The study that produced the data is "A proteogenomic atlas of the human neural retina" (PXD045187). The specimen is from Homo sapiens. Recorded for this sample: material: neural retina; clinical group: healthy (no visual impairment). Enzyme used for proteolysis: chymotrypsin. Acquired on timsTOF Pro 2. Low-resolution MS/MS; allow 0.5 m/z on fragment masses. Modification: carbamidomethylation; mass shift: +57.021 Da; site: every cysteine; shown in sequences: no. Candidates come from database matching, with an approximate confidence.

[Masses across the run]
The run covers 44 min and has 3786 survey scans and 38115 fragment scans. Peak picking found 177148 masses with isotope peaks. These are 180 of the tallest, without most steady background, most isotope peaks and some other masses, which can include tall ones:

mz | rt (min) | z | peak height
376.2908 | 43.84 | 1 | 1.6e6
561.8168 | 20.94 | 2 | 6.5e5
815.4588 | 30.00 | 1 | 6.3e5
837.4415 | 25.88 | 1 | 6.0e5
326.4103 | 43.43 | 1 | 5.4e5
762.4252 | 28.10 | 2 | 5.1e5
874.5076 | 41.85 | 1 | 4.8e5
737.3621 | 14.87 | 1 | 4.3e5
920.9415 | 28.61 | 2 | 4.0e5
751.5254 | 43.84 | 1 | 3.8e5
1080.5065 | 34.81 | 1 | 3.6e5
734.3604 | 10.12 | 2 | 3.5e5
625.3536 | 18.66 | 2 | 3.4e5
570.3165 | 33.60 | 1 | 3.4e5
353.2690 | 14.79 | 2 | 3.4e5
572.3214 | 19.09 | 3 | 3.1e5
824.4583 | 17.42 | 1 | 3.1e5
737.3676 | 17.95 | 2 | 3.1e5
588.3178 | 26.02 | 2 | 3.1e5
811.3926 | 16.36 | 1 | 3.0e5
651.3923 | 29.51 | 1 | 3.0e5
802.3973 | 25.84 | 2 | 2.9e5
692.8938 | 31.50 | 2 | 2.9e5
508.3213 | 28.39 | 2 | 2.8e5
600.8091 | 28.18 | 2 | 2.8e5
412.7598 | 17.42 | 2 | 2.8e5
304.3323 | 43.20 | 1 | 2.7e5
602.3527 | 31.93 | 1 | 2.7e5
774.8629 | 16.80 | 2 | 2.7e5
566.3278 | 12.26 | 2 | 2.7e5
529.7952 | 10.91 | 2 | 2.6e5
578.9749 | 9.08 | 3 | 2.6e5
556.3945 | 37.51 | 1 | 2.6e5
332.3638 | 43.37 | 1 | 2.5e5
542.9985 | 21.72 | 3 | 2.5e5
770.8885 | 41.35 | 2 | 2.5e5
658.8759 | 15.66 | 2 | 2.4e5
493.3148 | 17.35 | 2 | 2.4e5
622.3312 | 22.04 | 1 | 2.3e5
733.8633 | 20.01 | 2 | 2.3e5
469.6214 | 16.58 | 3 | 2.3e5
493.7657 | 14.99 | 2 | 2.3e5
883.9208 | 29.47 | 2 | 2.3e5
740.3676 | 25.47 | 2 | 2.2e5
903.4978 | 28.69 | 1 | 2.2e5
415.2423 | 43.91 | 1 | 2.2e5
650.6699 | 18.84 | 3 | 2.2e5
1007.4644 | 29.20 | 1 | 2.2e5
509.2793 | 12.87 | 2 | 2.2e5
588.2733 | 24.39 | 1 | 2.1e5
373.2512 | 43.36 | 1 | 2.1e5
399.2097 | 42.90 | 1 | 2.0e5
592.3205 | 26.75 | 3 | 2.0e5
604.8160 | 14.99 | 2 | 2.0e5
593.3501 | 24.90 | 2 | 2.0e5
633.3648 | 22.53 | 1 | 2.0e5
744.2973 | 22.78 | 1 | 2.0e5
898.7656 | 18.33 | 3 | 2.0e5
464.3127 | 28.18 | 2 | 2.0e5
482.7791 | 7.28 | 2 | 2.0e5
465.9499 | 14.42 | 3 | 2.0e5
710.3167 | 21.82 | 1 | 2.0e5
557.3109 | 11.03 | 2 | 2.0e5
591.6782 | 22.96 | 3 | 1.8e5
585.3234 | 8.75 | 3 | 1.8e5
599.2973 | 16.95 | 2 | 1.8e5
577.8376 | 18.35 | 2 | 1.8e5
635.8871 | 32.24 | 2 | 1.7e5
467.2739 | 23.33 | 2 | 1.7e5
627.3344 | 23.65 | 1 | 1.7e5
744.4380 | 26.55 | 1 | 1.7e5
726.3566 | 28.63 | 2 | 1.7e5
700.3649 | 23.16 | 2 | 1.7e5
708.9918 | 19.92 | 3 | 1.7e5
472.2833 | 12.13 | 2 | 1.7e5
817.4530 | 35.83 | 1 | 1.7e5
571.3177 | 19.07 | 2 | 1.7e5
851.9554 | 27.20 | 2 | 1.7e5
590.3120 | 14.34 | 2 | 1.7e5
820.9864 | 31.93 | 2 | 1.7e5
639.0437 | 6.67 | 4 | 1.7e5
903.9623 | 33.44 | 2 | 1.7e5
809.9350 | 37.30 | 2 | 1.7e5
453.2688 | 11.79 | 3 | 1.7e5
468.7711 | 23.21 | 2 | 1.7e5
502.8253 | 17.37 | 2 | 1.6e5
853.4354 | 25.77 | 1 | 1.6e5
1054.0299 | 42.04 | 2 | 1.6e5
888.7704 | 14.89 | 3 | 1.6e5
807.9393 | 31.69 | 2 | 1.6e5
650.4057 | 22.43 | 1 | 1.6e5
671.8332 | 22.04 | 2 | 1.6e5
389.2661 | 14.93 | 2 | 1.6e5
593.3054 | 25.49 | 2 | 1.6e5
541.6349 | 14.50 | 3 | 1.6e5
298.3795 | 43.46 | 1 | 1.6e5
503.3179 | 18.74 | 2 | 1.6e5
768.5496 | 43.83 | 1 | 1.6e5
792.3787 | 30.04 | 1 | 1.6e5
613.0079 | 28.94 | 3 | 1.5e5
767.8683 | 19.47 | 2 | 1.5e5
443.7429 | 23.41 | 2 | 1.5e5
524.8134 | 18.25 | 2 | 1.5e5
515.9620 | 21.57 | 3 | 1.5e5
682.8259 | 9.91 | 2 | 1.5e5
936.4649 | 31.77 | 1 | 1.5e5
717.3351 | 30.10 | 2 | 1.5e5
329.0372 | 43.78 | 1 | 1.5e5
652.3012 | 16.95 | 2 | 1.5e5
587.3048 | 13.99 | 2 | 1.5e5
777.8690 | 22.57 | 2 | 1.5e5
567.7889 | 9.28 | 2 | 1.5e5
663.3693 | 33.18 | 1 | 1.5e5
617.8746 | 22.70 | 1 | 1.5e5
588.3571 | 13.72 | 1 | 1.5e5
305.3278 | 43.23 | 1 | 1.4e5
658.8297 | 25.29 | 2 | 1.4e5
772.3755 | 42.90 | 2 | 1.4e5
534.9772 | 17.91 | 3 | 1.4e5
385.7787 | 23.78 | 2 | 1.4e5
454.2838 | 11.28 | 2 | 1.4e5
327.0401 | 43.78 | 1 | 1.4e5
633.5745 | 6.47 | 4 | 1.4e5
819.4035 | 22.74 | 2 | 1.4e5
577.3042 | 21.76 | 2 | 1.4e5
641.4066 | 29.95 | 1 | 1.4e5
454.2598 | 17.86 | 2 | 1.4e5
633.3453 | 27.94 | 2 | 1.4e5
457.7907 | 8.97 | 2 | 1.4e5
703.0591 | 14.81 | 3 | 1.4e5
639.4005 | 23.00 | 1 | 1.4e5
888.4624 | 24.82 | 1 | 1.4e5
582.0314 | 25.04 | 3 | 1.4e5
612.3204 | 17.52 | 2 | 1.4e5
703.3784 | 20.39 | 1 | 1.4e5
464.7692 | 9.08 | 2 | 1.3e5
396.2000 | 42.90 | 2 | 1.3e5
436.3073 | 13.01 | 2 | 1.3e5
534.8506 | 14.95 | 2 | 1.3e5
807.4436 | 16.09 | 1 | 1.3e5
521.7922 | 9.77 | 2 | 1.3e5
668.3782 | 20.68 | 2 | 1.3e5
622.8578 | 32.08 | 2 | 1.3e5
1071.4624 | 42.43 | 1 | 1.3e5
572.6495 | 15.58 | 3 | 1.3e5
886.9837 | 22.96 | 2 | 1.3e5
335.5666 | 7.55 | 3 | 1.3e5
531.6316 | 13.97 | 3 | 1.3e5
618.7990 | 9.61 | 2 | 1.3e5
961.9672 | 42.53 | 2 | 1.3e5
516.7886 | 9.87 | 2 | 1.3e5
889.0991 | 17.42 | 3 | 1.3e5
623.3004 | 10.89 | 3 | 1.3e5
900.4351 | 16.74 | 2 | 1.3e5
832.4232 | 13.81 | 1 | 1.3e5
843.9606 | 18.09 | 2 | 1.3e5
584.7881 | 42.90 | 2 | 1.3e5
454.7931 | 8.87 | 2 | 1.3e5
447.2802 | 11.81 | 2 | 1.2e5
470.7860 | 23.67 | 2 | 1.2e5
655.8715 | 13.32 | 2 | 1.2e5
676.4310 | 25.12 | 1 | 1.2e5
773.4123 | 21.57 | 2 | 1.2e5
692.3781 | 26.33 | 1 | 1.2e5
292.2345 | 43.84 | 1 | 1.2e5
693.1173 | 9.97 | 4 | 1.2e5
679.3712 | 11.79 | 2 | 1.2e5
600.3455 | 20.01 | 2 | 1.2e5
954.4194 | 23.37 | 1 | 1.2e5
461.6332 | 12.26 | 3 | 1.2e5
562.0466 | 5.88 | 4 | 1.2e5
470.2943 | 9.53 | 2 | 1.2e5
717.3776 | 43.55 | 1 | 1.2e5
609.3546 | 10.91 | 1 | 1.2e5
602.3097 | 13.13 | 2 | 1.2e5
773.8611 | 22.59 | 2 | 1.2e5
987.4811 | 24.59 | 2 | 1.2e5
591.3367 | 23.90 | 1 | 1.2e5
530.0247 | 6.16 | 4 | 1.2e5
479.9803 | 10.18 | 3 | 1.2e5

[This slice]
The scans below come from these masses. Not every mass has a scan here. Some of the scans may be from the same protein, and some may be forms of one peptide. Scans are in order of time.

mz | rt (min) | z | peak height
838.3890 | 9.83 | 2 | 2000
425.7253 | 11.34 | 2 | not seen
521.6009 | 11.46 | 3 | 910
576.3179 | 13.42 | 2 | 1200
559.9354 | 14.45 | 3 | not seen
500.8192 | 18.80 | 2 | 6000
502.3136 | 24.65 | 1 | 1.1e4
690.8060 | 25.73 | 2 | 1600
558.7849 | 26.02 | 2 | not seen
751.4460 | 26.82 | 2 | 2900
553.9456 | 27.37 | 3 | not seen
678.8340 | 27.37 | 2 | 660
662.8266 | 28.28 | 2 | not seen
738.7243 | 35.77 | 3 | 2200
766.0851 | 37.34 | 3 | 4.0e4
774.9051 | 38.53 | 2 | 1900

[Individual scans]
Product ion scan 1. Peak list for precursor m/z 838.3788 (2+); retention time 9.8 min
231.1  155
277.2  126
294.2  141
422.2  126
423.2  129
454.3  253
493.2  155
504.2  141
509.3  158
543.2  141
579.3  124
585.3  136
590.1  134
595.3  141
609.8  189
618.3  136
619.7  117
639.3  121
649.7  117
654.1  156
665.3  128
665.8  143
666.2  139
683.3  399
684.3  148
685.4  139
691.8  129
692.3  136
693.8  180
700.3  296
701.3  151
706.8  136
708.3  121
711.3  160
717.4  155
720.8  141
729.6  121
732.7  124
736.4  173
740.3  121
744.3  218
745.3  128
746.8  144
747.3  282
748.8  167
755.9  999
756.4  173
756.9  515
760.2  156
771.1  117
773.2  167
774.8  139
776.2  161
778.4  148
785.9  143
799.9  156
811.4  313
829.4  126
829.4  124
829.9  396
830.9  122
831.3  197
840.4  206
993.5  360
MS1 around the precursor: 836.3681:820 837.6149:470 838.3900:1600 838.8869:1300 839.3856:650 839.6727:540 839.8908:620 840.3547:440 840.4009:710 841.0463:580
Proposed sequence: STTSTGRSSQSSSQQF
Est. probability: 99%
Ion assignments:
y2 +QF 294.2
y3 +Q 422.2
y4 +S 509.3
y6 +SS 683.3
y7 +Q 811.4
y13(2+) 693.8
b8 778.4
b10 +SQ 993.5
b15(2+) 755.9
y2-NH3 277.2
y5-NH3 579.3
y6-H2O 665.3
precursor-H2O(2+) 829.4
y6 isotope 684.3

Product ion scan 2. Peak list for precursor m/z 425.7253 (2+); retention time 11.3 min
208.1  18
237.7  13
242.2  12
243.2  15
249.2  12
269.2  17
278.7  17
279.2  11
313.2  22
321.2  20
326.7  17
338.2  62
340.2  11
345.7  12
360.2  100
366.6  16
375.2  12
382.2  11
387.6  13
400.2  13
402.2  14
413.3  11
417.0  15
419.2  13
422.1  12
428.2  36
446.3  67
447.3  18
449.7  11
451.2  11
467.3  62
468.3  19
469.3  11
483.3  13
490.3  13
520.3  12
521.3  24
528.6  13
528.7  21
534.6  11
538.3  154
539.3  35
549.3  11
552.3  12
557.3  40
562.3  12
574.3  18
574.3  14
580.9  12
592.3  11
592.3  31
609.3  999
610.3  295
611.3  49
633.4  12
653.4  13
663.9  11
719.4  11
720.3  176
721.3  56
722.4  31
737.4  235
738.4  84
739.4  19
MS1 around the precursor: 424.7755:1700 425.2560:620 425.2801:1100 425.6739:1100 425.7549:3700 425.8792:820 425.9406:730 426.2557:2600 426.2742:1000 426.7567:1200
Proposed sequence: LQAAERY
Est. probability: 95%
Ion assignments:
y2 +RY 338.2
y3 +E 467.3
y4 +A 538.3
y5 +A 609.3
y6 +Q 737.4
b3 +LQA 313.2
y4-NH3 521.3
y5-NH3 592.3
y6-NH3 720.3
y6-H2O(2+) 360.2
y3 isotope 468.3
y4 isotope 539.3
y5 isotope 610.3
y6-NH3 isotope 721.3
y6 isotope 738.4

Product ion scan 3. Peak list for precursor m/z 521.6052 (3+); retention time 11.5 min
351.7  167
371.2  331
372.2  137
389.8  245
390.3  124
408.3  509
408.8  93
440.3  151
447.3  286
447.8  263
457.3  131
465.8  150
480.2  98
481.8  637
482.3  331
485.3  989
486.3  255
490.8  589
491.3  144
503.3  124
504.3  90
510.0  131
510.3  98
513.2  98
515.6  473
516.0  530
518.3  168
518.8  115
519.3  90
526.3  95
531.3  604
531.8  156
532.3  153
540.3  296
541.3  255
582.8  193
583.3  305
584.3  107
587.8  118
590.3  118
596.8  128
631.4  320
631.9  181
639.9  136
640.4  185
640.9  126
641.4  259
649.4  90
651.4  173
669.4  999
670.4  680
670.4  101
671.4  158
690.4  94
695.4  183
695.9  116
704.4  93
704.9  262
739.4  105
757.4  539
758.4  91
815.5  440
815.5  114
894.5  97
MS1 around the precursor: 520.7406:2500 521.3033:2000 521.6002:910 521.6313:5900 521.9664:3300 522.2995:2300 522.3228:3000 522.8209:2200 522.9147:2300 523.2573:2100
Proposed sequence: RSAGLPSHSSVISQH
Est. probability: 99%
Ion assignments:
y3 +SQH 371.2
y5 +VI 583.3
y6 +S 670.4
y7 +S 757.4
y8 +H 894.5
b5 485.3
b7 +PS 669.4
b9(2+) +HS 447.3
b10(2+) +S 490.8
b13(2+) +VIS 640.4
b13-H2O(2+) 631.4
a5 457.3
b7-H2O or y13-H2O(2+) 651.4
precursor-H2O(3+) 516.0
b5 isotope 486.3
y5 isotope 584.3
y7 isotope 758.4

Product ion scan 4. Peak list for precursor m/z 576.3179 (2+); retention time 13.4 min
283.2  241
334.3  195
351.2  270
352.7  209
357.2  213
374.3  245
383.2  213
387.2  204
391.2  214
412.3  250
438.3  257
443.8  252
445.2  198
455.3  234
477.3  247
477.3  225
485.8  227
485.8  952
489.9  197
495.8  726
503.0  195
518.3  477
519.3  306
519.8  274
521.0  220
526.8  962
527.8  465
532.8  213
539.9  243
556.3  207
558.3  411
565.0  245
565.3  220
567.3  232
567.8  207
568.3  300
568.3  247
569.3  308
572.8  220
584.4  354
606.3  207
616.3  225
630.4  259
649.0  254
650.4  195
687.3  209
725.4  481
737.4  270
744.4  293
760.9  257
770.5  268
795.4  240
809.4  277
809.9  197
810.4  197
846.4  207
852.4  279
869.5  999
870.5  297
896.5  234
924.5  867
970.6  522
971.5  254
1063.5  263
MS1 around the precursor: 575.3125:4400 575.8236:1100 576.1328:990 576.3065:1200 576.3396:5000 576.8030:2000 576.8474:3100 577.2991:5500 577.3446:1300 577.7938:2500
Proposed sequence: VKEKVGEVTY
Est. probability: 99%
Ion assignments:
y2 +TY 283.2
y5 +GEV 568.3
y7 +KV 795.4
y8 +E 924.5
y9(2+) +K 526.8
b3 +VKE 357.2
b5 +KV 584.4
b7 +GE 770.5
b8 +V 869.5
b9 +T 970.6
b9(2+) 485.8
b8 isotope 870.5
b9 isotope 971.5

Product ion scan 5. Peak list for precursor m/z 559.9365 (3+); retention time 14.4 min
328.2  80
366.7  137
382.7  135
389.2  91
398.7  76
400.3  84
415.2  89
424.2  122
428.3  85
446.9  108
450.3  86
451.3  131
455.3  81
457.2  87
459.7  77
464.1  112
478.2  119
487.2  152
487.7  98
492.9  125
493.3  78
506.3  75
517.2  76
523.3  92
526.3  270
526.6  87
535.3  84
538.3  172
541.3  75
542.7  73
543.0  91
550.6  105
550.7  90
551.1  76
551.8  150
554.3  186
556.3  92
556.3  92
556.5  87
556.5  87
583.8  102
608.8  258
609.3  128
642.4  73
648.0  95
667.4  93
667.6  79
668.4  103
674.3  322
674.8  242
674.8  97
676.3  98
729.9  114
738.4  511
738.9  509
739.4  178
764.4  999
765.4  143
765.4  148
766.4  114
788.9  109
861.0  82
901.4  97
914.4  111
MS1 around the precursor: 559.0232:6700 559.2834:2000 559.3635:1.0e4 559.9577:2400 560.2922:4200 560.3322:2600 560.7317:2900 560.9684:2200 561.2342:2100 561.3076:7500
Proposed sequence: TTKMDAEHPELRSY
Est. probability: 99%
Ion assignments:
y4 538.3
y5 +E 667.4
y6 +P 764.4
y7 +H 901.4
y7(2+) 451.3
y9(2+) +AE 551.1
y10(2+) +D 608.8
y11(2+) +M 674.3
y12(2+) +K 738.4
y13(2+) +T 788.9
b7(2+) 389.2
b8 +H 914.4
b9(2+) +P 506.3
precursor-H2O(3+) 554.3
y6 isotope 765.4

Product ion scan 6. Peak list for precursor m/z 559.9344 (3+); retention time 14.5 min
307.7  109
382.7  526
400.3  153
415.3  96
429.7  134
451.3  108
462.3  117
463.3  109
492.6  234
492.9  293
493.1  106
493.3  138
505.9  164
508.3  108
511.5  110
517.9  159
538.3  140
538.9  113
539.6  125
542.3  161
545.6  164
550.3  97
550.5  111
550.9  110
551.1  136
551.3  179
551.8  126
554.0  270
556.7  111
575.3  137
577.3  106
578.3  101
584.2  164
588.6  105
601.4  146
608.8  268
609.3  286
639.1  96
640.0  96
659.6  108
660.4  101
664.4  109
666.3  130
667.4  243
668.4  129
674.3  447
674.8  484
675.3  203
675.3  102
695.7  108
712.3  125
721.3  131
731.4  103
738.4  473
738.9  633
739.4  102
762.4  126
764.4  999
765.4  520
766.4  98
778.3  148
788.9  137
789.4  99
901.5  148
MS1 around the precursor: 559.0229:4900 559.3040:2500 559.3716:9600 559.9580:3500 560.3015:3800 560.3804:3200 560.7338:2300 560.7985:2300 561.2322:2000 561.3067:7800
Same precursor as scan 5 and at about the same time. Shared peaks include scan 5's y6, y7, y7(2+), y9(2+), y10(2+), y11(2+), y12(2+) and y13(2+).
Proposed sequence: TTKMDAEHPELRSY
Est. probability: 99%
Ion assignments:
y4 538.3
y5 +E 667.4
y6 +P 764.4
y6(2+) 382.7
y7 +H 901.5
y7(2+) 451.3
y9(2+) +AE 551.3
y10(2+) +D 608.8
y11(2+) +M 674.3
y12(2+) +K 738.4
y13(2+) +T 788.9
b4 462.3
b5 +D 577.3
y5 isotope 668.4
y6 isotope 765.4

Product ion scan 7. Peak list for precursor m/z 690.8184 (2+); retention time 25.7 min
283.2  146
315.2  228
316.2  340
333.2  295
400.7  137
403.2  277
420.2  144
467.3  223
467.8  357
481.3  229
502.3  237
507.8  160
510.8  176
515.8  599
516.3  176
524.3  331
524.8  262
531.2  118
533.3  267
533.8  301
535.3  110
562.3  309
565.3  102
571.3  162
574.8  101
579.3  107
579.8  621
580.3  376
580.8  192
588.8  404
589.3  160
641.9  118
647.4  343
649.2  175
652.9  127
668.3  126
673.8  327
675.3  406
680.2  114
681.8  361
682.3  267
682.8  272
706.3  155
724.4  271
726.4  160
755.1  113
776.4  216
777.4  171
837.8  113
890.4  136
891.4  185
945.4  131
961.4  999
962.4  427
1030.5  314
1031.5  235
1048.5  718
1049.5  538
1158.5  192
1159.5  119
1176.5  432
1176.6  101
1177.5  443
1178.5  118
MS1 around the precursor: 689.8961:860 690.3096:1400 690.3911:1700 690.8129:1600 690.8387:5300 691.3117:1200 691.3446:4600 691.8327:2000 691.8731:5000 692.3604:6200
Proposed sequence: YFNHITNASQW
Est. probability: 99%
Ion assignments:
y2 +QW 333.2
y3 +S 420.2
y6 +TNA 706.3
b4 562.3
b5 +I 675.3
b6 +T 776.4
b7 +N 890.4
b8 +A 961.4
b9 +S 1048.5
b10 +Q 1176.5
b10(2+) 588.8
y2-H2O 315.2
y2-NH3 316.2
y3-NH3 403.2
b9-H2O 1030.5
b10-H2O 1158.5
a2 283.2
precursor-H2O(2+) 681.8
b8 isotope 962.4
b9 isotope 1049.5

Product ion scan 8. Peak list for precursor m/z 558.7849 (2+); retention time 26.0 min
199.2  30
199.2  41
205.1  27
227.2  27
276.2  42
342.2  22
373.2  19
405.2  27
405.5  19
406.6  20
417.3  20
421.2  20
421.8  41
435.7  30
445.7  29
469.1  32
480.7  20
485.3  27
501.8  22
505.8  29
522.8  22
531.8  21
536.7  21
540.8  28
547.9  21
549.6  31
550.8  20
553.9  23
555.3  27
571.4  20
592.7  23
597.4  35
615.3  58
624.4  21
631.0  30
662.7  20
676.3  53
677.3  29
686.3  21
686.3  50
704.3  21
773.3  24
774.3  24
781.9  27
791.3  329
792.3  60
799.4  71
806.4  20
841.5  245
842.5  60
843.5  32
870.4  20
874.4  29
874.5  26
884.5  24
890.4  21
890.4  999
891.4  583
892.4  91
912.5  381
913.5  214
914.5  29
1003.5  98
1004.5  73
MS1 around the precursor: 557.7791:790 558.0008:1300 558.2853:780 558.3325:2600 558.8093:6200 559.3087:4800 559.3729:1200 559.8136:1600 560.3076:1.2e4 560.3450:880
Proposed sequence: LIVDRDEAW
Est. probability: 99%
Ion assignments:
y1 +W 205.1
y2 +A 276.2
y3 +E 405.2
y5 +RD 676.3
y6 +D 791.3
y7 +V 890.4
y7(2+) 445.7
y8 +I 1003.5
b2 +LI 227.2
b5 +VDR 597.4
b7 +DE 841.5
b8 +A 912.5
y6-H2O 773.3
a2 199.2
a8 884.5
y5 isotope 677.3
y6 isotope 792.3
b7 isotope 842.5
y7 isotope 891.4
b8 isotope 913.5
y8 isotope 1004.5

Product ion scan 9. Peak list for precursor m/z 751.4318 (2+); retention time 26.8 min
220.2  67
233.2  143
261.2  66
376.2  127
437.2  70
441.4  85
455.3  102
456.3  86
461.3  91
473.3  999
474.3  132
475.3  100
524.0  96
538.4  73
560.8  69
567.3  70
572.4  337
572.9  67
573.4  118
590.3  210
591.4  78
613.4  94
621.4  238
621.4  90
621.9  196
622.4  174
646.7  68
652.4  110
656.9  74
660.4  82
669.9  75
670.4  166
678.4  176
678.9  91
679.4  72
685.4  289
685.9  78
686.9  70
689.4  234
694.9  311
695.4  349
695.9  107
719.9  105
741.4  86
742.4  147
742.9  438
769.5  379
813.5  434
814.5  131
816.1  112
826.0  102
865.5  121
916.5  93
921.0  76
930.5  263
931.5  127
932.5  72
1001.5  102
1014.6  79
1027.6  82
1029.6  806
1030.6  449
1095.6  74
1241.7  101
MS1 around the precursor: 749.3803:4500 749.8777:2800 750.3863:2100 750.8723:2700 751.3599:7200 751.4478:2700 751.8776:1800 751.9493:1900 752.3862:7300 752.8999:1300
Proposed sequence: IFVDDVKLVPKTQ
Est. probability: 99%
Ion assignments:
y3 +KTQ 376.2
y4 +P 473.3
y5 +V 572.4
y6 +L 685.4
y7 +K 813.5
y9 +DV 1027.6
y11 +VD 1241.7
y11(2+) 621.4
y12(2+) +F 694.9
b2 +IF 261.2
b4 +VD 475.3
b5 +D 590.3
b6 +V 689.4
b8 +KL 930.5
b9 +V 1029.6
b12(2+) +PKT 678.4
y4-H2O 455.3
y12-H2O(2+) 685.9
a2 233.2
precursor-H2O(2+) 742.4
y4 isotope 474.3
b5 isotope 591.4
y7 isotope 814.5
b8 isotope 931.5
b9 isotope 1030.6

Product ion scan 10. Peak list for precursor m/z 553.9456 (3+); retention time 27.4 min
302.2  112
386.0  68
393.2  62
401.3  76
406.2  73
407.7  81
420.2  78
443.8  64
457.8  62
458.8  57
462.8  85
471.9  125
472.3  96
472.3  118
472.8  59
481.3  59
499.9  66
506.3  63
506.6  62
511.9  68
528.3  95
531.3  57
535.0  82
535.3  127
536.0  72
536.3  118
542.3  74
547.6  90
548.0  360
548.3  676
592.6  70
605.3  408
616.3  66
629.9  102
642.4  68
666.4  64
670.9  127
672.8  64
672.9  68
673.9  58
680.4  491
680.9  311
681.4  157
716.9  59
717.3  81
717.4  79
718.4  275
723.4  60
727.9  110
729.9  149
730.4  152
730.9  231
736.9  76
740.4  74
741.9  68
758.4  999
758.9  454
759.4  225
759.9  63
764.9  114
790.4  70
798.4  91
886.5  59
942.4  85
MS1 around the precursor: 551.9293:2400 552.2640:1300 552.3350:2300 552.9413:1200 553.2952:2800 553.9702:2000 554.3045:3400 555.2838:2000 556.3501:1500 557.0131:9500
Proposed sequence: GSGVERMGPAIERMGL
Est. probability: 99%
Ion assignments:
y5 605.3
y6 +I 718.4
y8 +PA 886.5
y8(2+) 443.8
y12(2+) 680.4
y13(2+) +V 729.9
y14(2+) +G 758.4
y15(3+) +S 535.3
b7 717.3
b10 +GPA 942.4
b10(2+) 471.9
b11(2+) +I 528.3
b13(2+) +ER 670.9
b15(2+) +MG 764.9
y3-H2O 302.2
b10-H2O(2+) 462.8
precursor-H2O(3+) 548.3

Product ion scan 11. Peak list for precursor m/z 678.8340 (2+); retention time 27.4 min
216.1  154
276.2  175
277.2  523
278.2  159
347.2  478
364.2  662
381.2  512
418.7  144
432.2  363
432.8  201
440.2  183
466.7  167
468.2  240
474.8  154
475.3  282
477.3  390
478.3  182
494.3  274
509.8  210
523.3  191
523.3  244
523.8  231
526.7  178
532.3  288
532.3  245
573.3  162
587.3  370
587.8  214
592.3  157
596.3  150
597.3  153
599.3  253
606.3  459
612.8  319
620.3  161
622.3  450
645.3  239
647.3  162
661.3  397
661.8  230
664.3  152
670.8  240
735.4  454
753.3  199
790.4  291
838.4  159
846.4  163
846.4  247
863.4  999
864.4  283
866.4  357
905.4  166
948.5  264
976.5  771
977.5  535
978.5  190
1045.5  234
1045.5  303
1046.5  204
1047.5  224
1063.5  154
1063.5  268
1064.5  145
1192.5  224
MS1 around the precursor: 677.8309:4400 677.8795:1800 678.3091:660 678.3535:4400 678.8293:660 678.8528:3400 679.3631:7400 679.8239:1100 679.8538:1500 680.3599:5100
Proposed sequence: AFKQMEQISQF
Est. probability: 99%
Ion assignments:
y3 +SQF 381.2
y4 +I 494.3
y5 +Q 622.3
b3 +AFK 347.2
b4 +Q 475.3
b5 +M 606.3
b6 +E 735.4
b7 +Q 863.4
b7(2+) 432.2
b8 +I 976.5
b9 +S 1063.5
b9(2+) 532.3
b10(2+) +Q 596.3
y2-H2O 276.2
y2-NH3 277.2
y3-NH3 364.2
y4-NH3 477.3
b7-NH3 846.4
b9-H2O 1045.5
a8 948.5
b8 isotope 977.5
b9 isotope 1064.5

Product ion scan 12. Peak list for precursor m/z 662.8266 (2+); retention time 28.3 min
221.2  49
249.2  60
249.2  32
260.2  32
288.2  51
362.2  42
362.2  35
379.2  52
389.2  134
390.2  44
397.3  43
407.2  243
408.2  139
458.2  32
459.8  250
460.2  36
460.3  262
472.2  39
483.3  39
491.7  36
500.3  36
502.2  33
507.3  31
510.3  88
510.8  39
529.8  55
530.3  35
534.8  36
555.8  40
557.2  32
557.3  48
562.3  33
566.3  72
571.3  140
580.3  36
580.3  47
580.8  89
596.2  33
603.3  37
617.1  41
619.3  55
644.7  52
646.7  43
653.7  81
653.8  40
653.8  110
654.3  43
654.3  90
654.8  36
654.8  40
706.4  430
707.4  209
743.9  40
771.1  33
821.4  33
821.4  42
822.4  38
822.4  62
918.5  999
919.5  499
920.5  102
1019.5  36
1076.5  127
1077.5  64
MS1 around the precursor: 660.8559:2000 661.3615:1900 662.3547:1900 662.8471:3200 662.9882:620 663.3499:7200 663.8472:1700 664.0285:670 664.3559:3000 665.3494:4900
Proposed sequence: FTGTPDPSRSIF
Est. probability: 99%
Ion assignments:
y6 706.4
y7 +D 821.4
y8 +P 918.5
y8(2+) 459.8
y9 +T 1019.5
y9(2+) 510.3
y10 +G 1076.5
b2 +FT 249.2
b4 +GT 407.2
b6 +PD 619.3
b3-H2O 288.2
b4-H2O 389.2
b11-H2O(2+) 571.3
a2 221.2
a4 379.2
precursor-H2O(2+) 653.8
y6 isotope 707.4
y8 isotope 919.5
y10 isotope 1077.5

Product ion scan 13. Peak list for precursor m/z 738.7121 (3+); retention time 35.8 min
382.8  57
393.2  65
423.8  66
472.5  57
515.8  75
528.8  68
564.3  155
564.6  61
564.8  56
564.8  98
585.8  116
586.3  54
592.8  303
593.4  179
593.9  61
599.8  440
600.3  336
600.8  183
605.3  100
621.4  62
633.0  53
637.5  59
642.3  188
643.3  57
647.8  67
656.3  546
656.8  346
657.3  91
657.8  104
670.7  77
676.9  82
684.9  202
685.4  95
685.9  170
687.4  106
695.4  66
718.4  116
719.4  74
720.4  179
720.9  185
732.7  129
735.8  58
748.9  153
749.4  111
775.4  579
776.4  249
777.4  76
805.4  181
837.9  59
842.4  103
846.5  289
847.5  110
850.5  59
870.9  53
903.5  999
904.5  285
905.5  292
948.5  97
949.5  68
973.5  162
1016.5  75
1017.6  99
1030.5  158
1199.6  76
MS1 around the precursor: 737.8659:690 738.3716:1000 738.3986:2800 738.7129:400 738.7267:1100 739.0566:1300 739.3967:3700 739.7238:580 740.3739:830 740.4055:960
Proposed sequence: SLERMGPAMGPALGAGIERMGL
Est. probability: 99%
Ion assignments:
y5 605.3
y6 +I 718.4
y7 +G 775.4
y8 +A 846.5
y8(2+) 423.8
y9 +G 903.5
y10 +L 1016.5
y12(2+) +PA 592.8
y13(2+) +G 621.4
b8 842.4
b9 +M 973.5
b10 +G 1030.5
b10(2+) 515.8
b11(2+) +P 564.3
b12(2+) +A 599.8
b14(2+) +LG 684.9
b15(2+) +A 720.4
b16(2+) +G 748.9
b17(2+) +I 805.4
b19(2+) +ER 948.5
b13(2+) or b6-H2O 656.3
precursor-H2O(3+) 732.7
y7 isotope 776.4
y8 isotope 847.5
y9 isotope 904.5

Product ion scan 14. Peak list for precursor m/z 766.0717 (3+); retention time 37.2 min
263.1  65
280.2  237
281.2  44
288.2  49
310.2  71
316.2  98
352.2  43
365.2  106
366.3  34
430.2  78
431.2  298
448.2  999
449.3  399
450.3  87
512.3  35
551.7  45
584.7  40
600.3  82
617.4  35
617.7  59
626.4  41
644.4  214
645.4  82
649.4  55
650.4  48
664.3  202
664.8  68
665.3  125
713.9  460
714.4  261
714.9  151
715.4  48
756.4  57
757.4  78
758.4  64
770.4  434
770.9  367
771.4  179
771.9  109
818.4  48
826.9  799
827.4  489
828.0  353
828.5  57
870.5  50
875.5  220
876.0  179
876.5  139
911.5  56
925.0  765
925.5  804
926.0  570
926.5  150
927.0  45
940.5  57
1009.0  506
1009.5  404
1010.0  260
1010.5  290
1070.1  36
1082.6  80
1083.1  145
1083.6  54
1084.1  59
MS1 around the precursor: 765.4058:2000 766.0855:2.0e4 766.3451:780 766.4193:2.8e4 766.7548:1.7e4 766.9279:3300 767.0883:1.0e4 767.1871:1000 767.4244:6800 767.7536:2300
Proposed sequence: YRHIADLAGNSEVILPVPAFN
Est. probability: 90%
Ion assignments:
y2 +FN 280.2
y4 +PA 448.2
y6 +PV 644.4
y7 +L 757.4
y8 +I 870.5
b6 756.4
b8 +LA 940.5
b12(2+) 664.3
b13(2+) +V 713.9
b14(2+) +I 770.4
b15(2+) +L 826.9
b16(2+) +P 875.5
b17(2+) +V 925.0
b19(2+) +PA 1009.0
b20(2+) +F 1083.1
y2-NH3 263.1
y4-H2O 430.2
y4-NH3 431.2
y6-H2O 626.4
y4 isotope 449.3
y6 isotope 645.4

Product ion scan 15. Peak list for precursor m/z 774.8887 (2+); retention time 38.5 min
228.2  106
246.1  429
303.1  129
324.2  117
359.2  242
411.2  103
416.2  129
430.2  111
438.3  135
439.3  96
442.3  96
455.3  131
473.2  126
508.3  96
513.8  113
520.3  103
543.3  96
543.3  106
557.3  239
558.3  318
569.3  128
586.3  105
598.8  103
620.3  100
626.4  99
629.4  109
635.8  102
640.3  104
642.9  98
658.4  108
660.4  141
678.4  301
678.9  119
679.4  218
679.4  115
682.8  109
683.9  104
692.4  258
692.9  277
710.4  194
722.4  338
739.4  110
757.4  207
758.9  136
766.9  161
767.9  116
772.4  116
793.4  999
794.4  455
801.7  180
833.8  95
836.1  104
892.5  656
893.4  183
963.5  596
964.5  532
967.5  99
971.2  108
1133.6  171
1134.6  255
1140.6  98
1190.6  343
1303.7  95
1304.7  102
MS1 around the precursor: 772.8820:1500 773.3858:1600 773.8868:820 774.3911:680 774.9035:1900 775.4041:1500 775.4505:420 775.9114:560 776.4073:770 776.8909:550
Proposed sequence: MNLGGLAVARDDGLF
Est. probability: 90%
Ion assignments:
y6 722.4
y7 +A 793.4
y8 +V 892.5
y9 +A 963.5
y11 +GL 1133.6
y12 +G 1190.6
y13 +L 1303.7
b2 +MN 246.1
b3 +L 359.2
b4 +G 416.2
b5 +G 473.2
b6 +L 586.3
b2-H2O 228.2
b5-H2O 455.3
b6-NH3 569.3
b7-NH3 640.3
b8-NH3 739.4
a7 629.4
a6 or y11-H2O(2+) 558.3
y7 isotope 794.4
y8 isotope 893.4

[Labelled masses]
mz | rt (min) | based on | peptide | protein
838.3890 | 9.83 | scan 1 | STTSTGRSSQSSSQQF | DDX17
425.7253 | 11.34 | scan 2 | LQAAERY | TAGLN2
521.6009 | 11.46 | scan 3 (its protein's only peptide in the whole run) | RSAGLPSHSSVISQH | KGD4 (rests on one peptide)
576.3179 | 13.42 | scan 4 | VKEKVGEVTY | HNRNPM
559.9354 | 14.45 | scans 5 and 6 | TTKMDAEHPELRSY | SCRN1
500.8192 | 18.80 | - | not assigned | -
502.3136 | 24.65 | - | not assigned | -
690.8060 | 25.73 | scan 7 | YFNHITNASQW | PIN1
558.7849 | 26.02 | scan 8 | LIVDRDEAW | SCRN1
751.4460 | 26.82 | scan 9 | IFVDDVKLVPKTQ | SCRN1
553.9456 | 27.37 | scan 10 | GSGVERMGPAIERMGL | HNRNPM
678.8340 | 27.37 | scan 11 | AFKQMEQISQF | TAGLN2 (or a close relative)
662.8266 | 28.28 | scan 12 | FTGTPDPSRSIF | SCRN1
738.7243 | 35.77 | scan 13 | SLERMGPAMGPALGAGIERMGL | HNRNPM
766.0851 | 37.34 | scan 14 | YRHIADLAGNSEVILPVPAFN | -
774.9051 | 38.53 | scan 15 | MNLGGLAVARDDGLF | TAGLN2

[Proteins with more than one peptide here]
- Scans 2, 11 and 15: 3 peptides of Transgelin-2 (TAGLN2, P37802). These scans cover residues 86-103 and 130-144 of its 199 residues. 1 of the peptides could also come from a close relative.
- Scans 4, 10 and 13: 3 peptides of Heterogeneous nuclear ribonucleoprotein M (HNRNPM, P52272). These scans cover residues 91-100, 512-527 and 588-609 of its 730 residues.
- Scans 5, 6, 8, 9 and 12: 4 peptides of Secernin-1 (SCRN1, Q12765). These scans cover residues 158-166, 194-207, 294-305 and 309-321 of its 414 residues.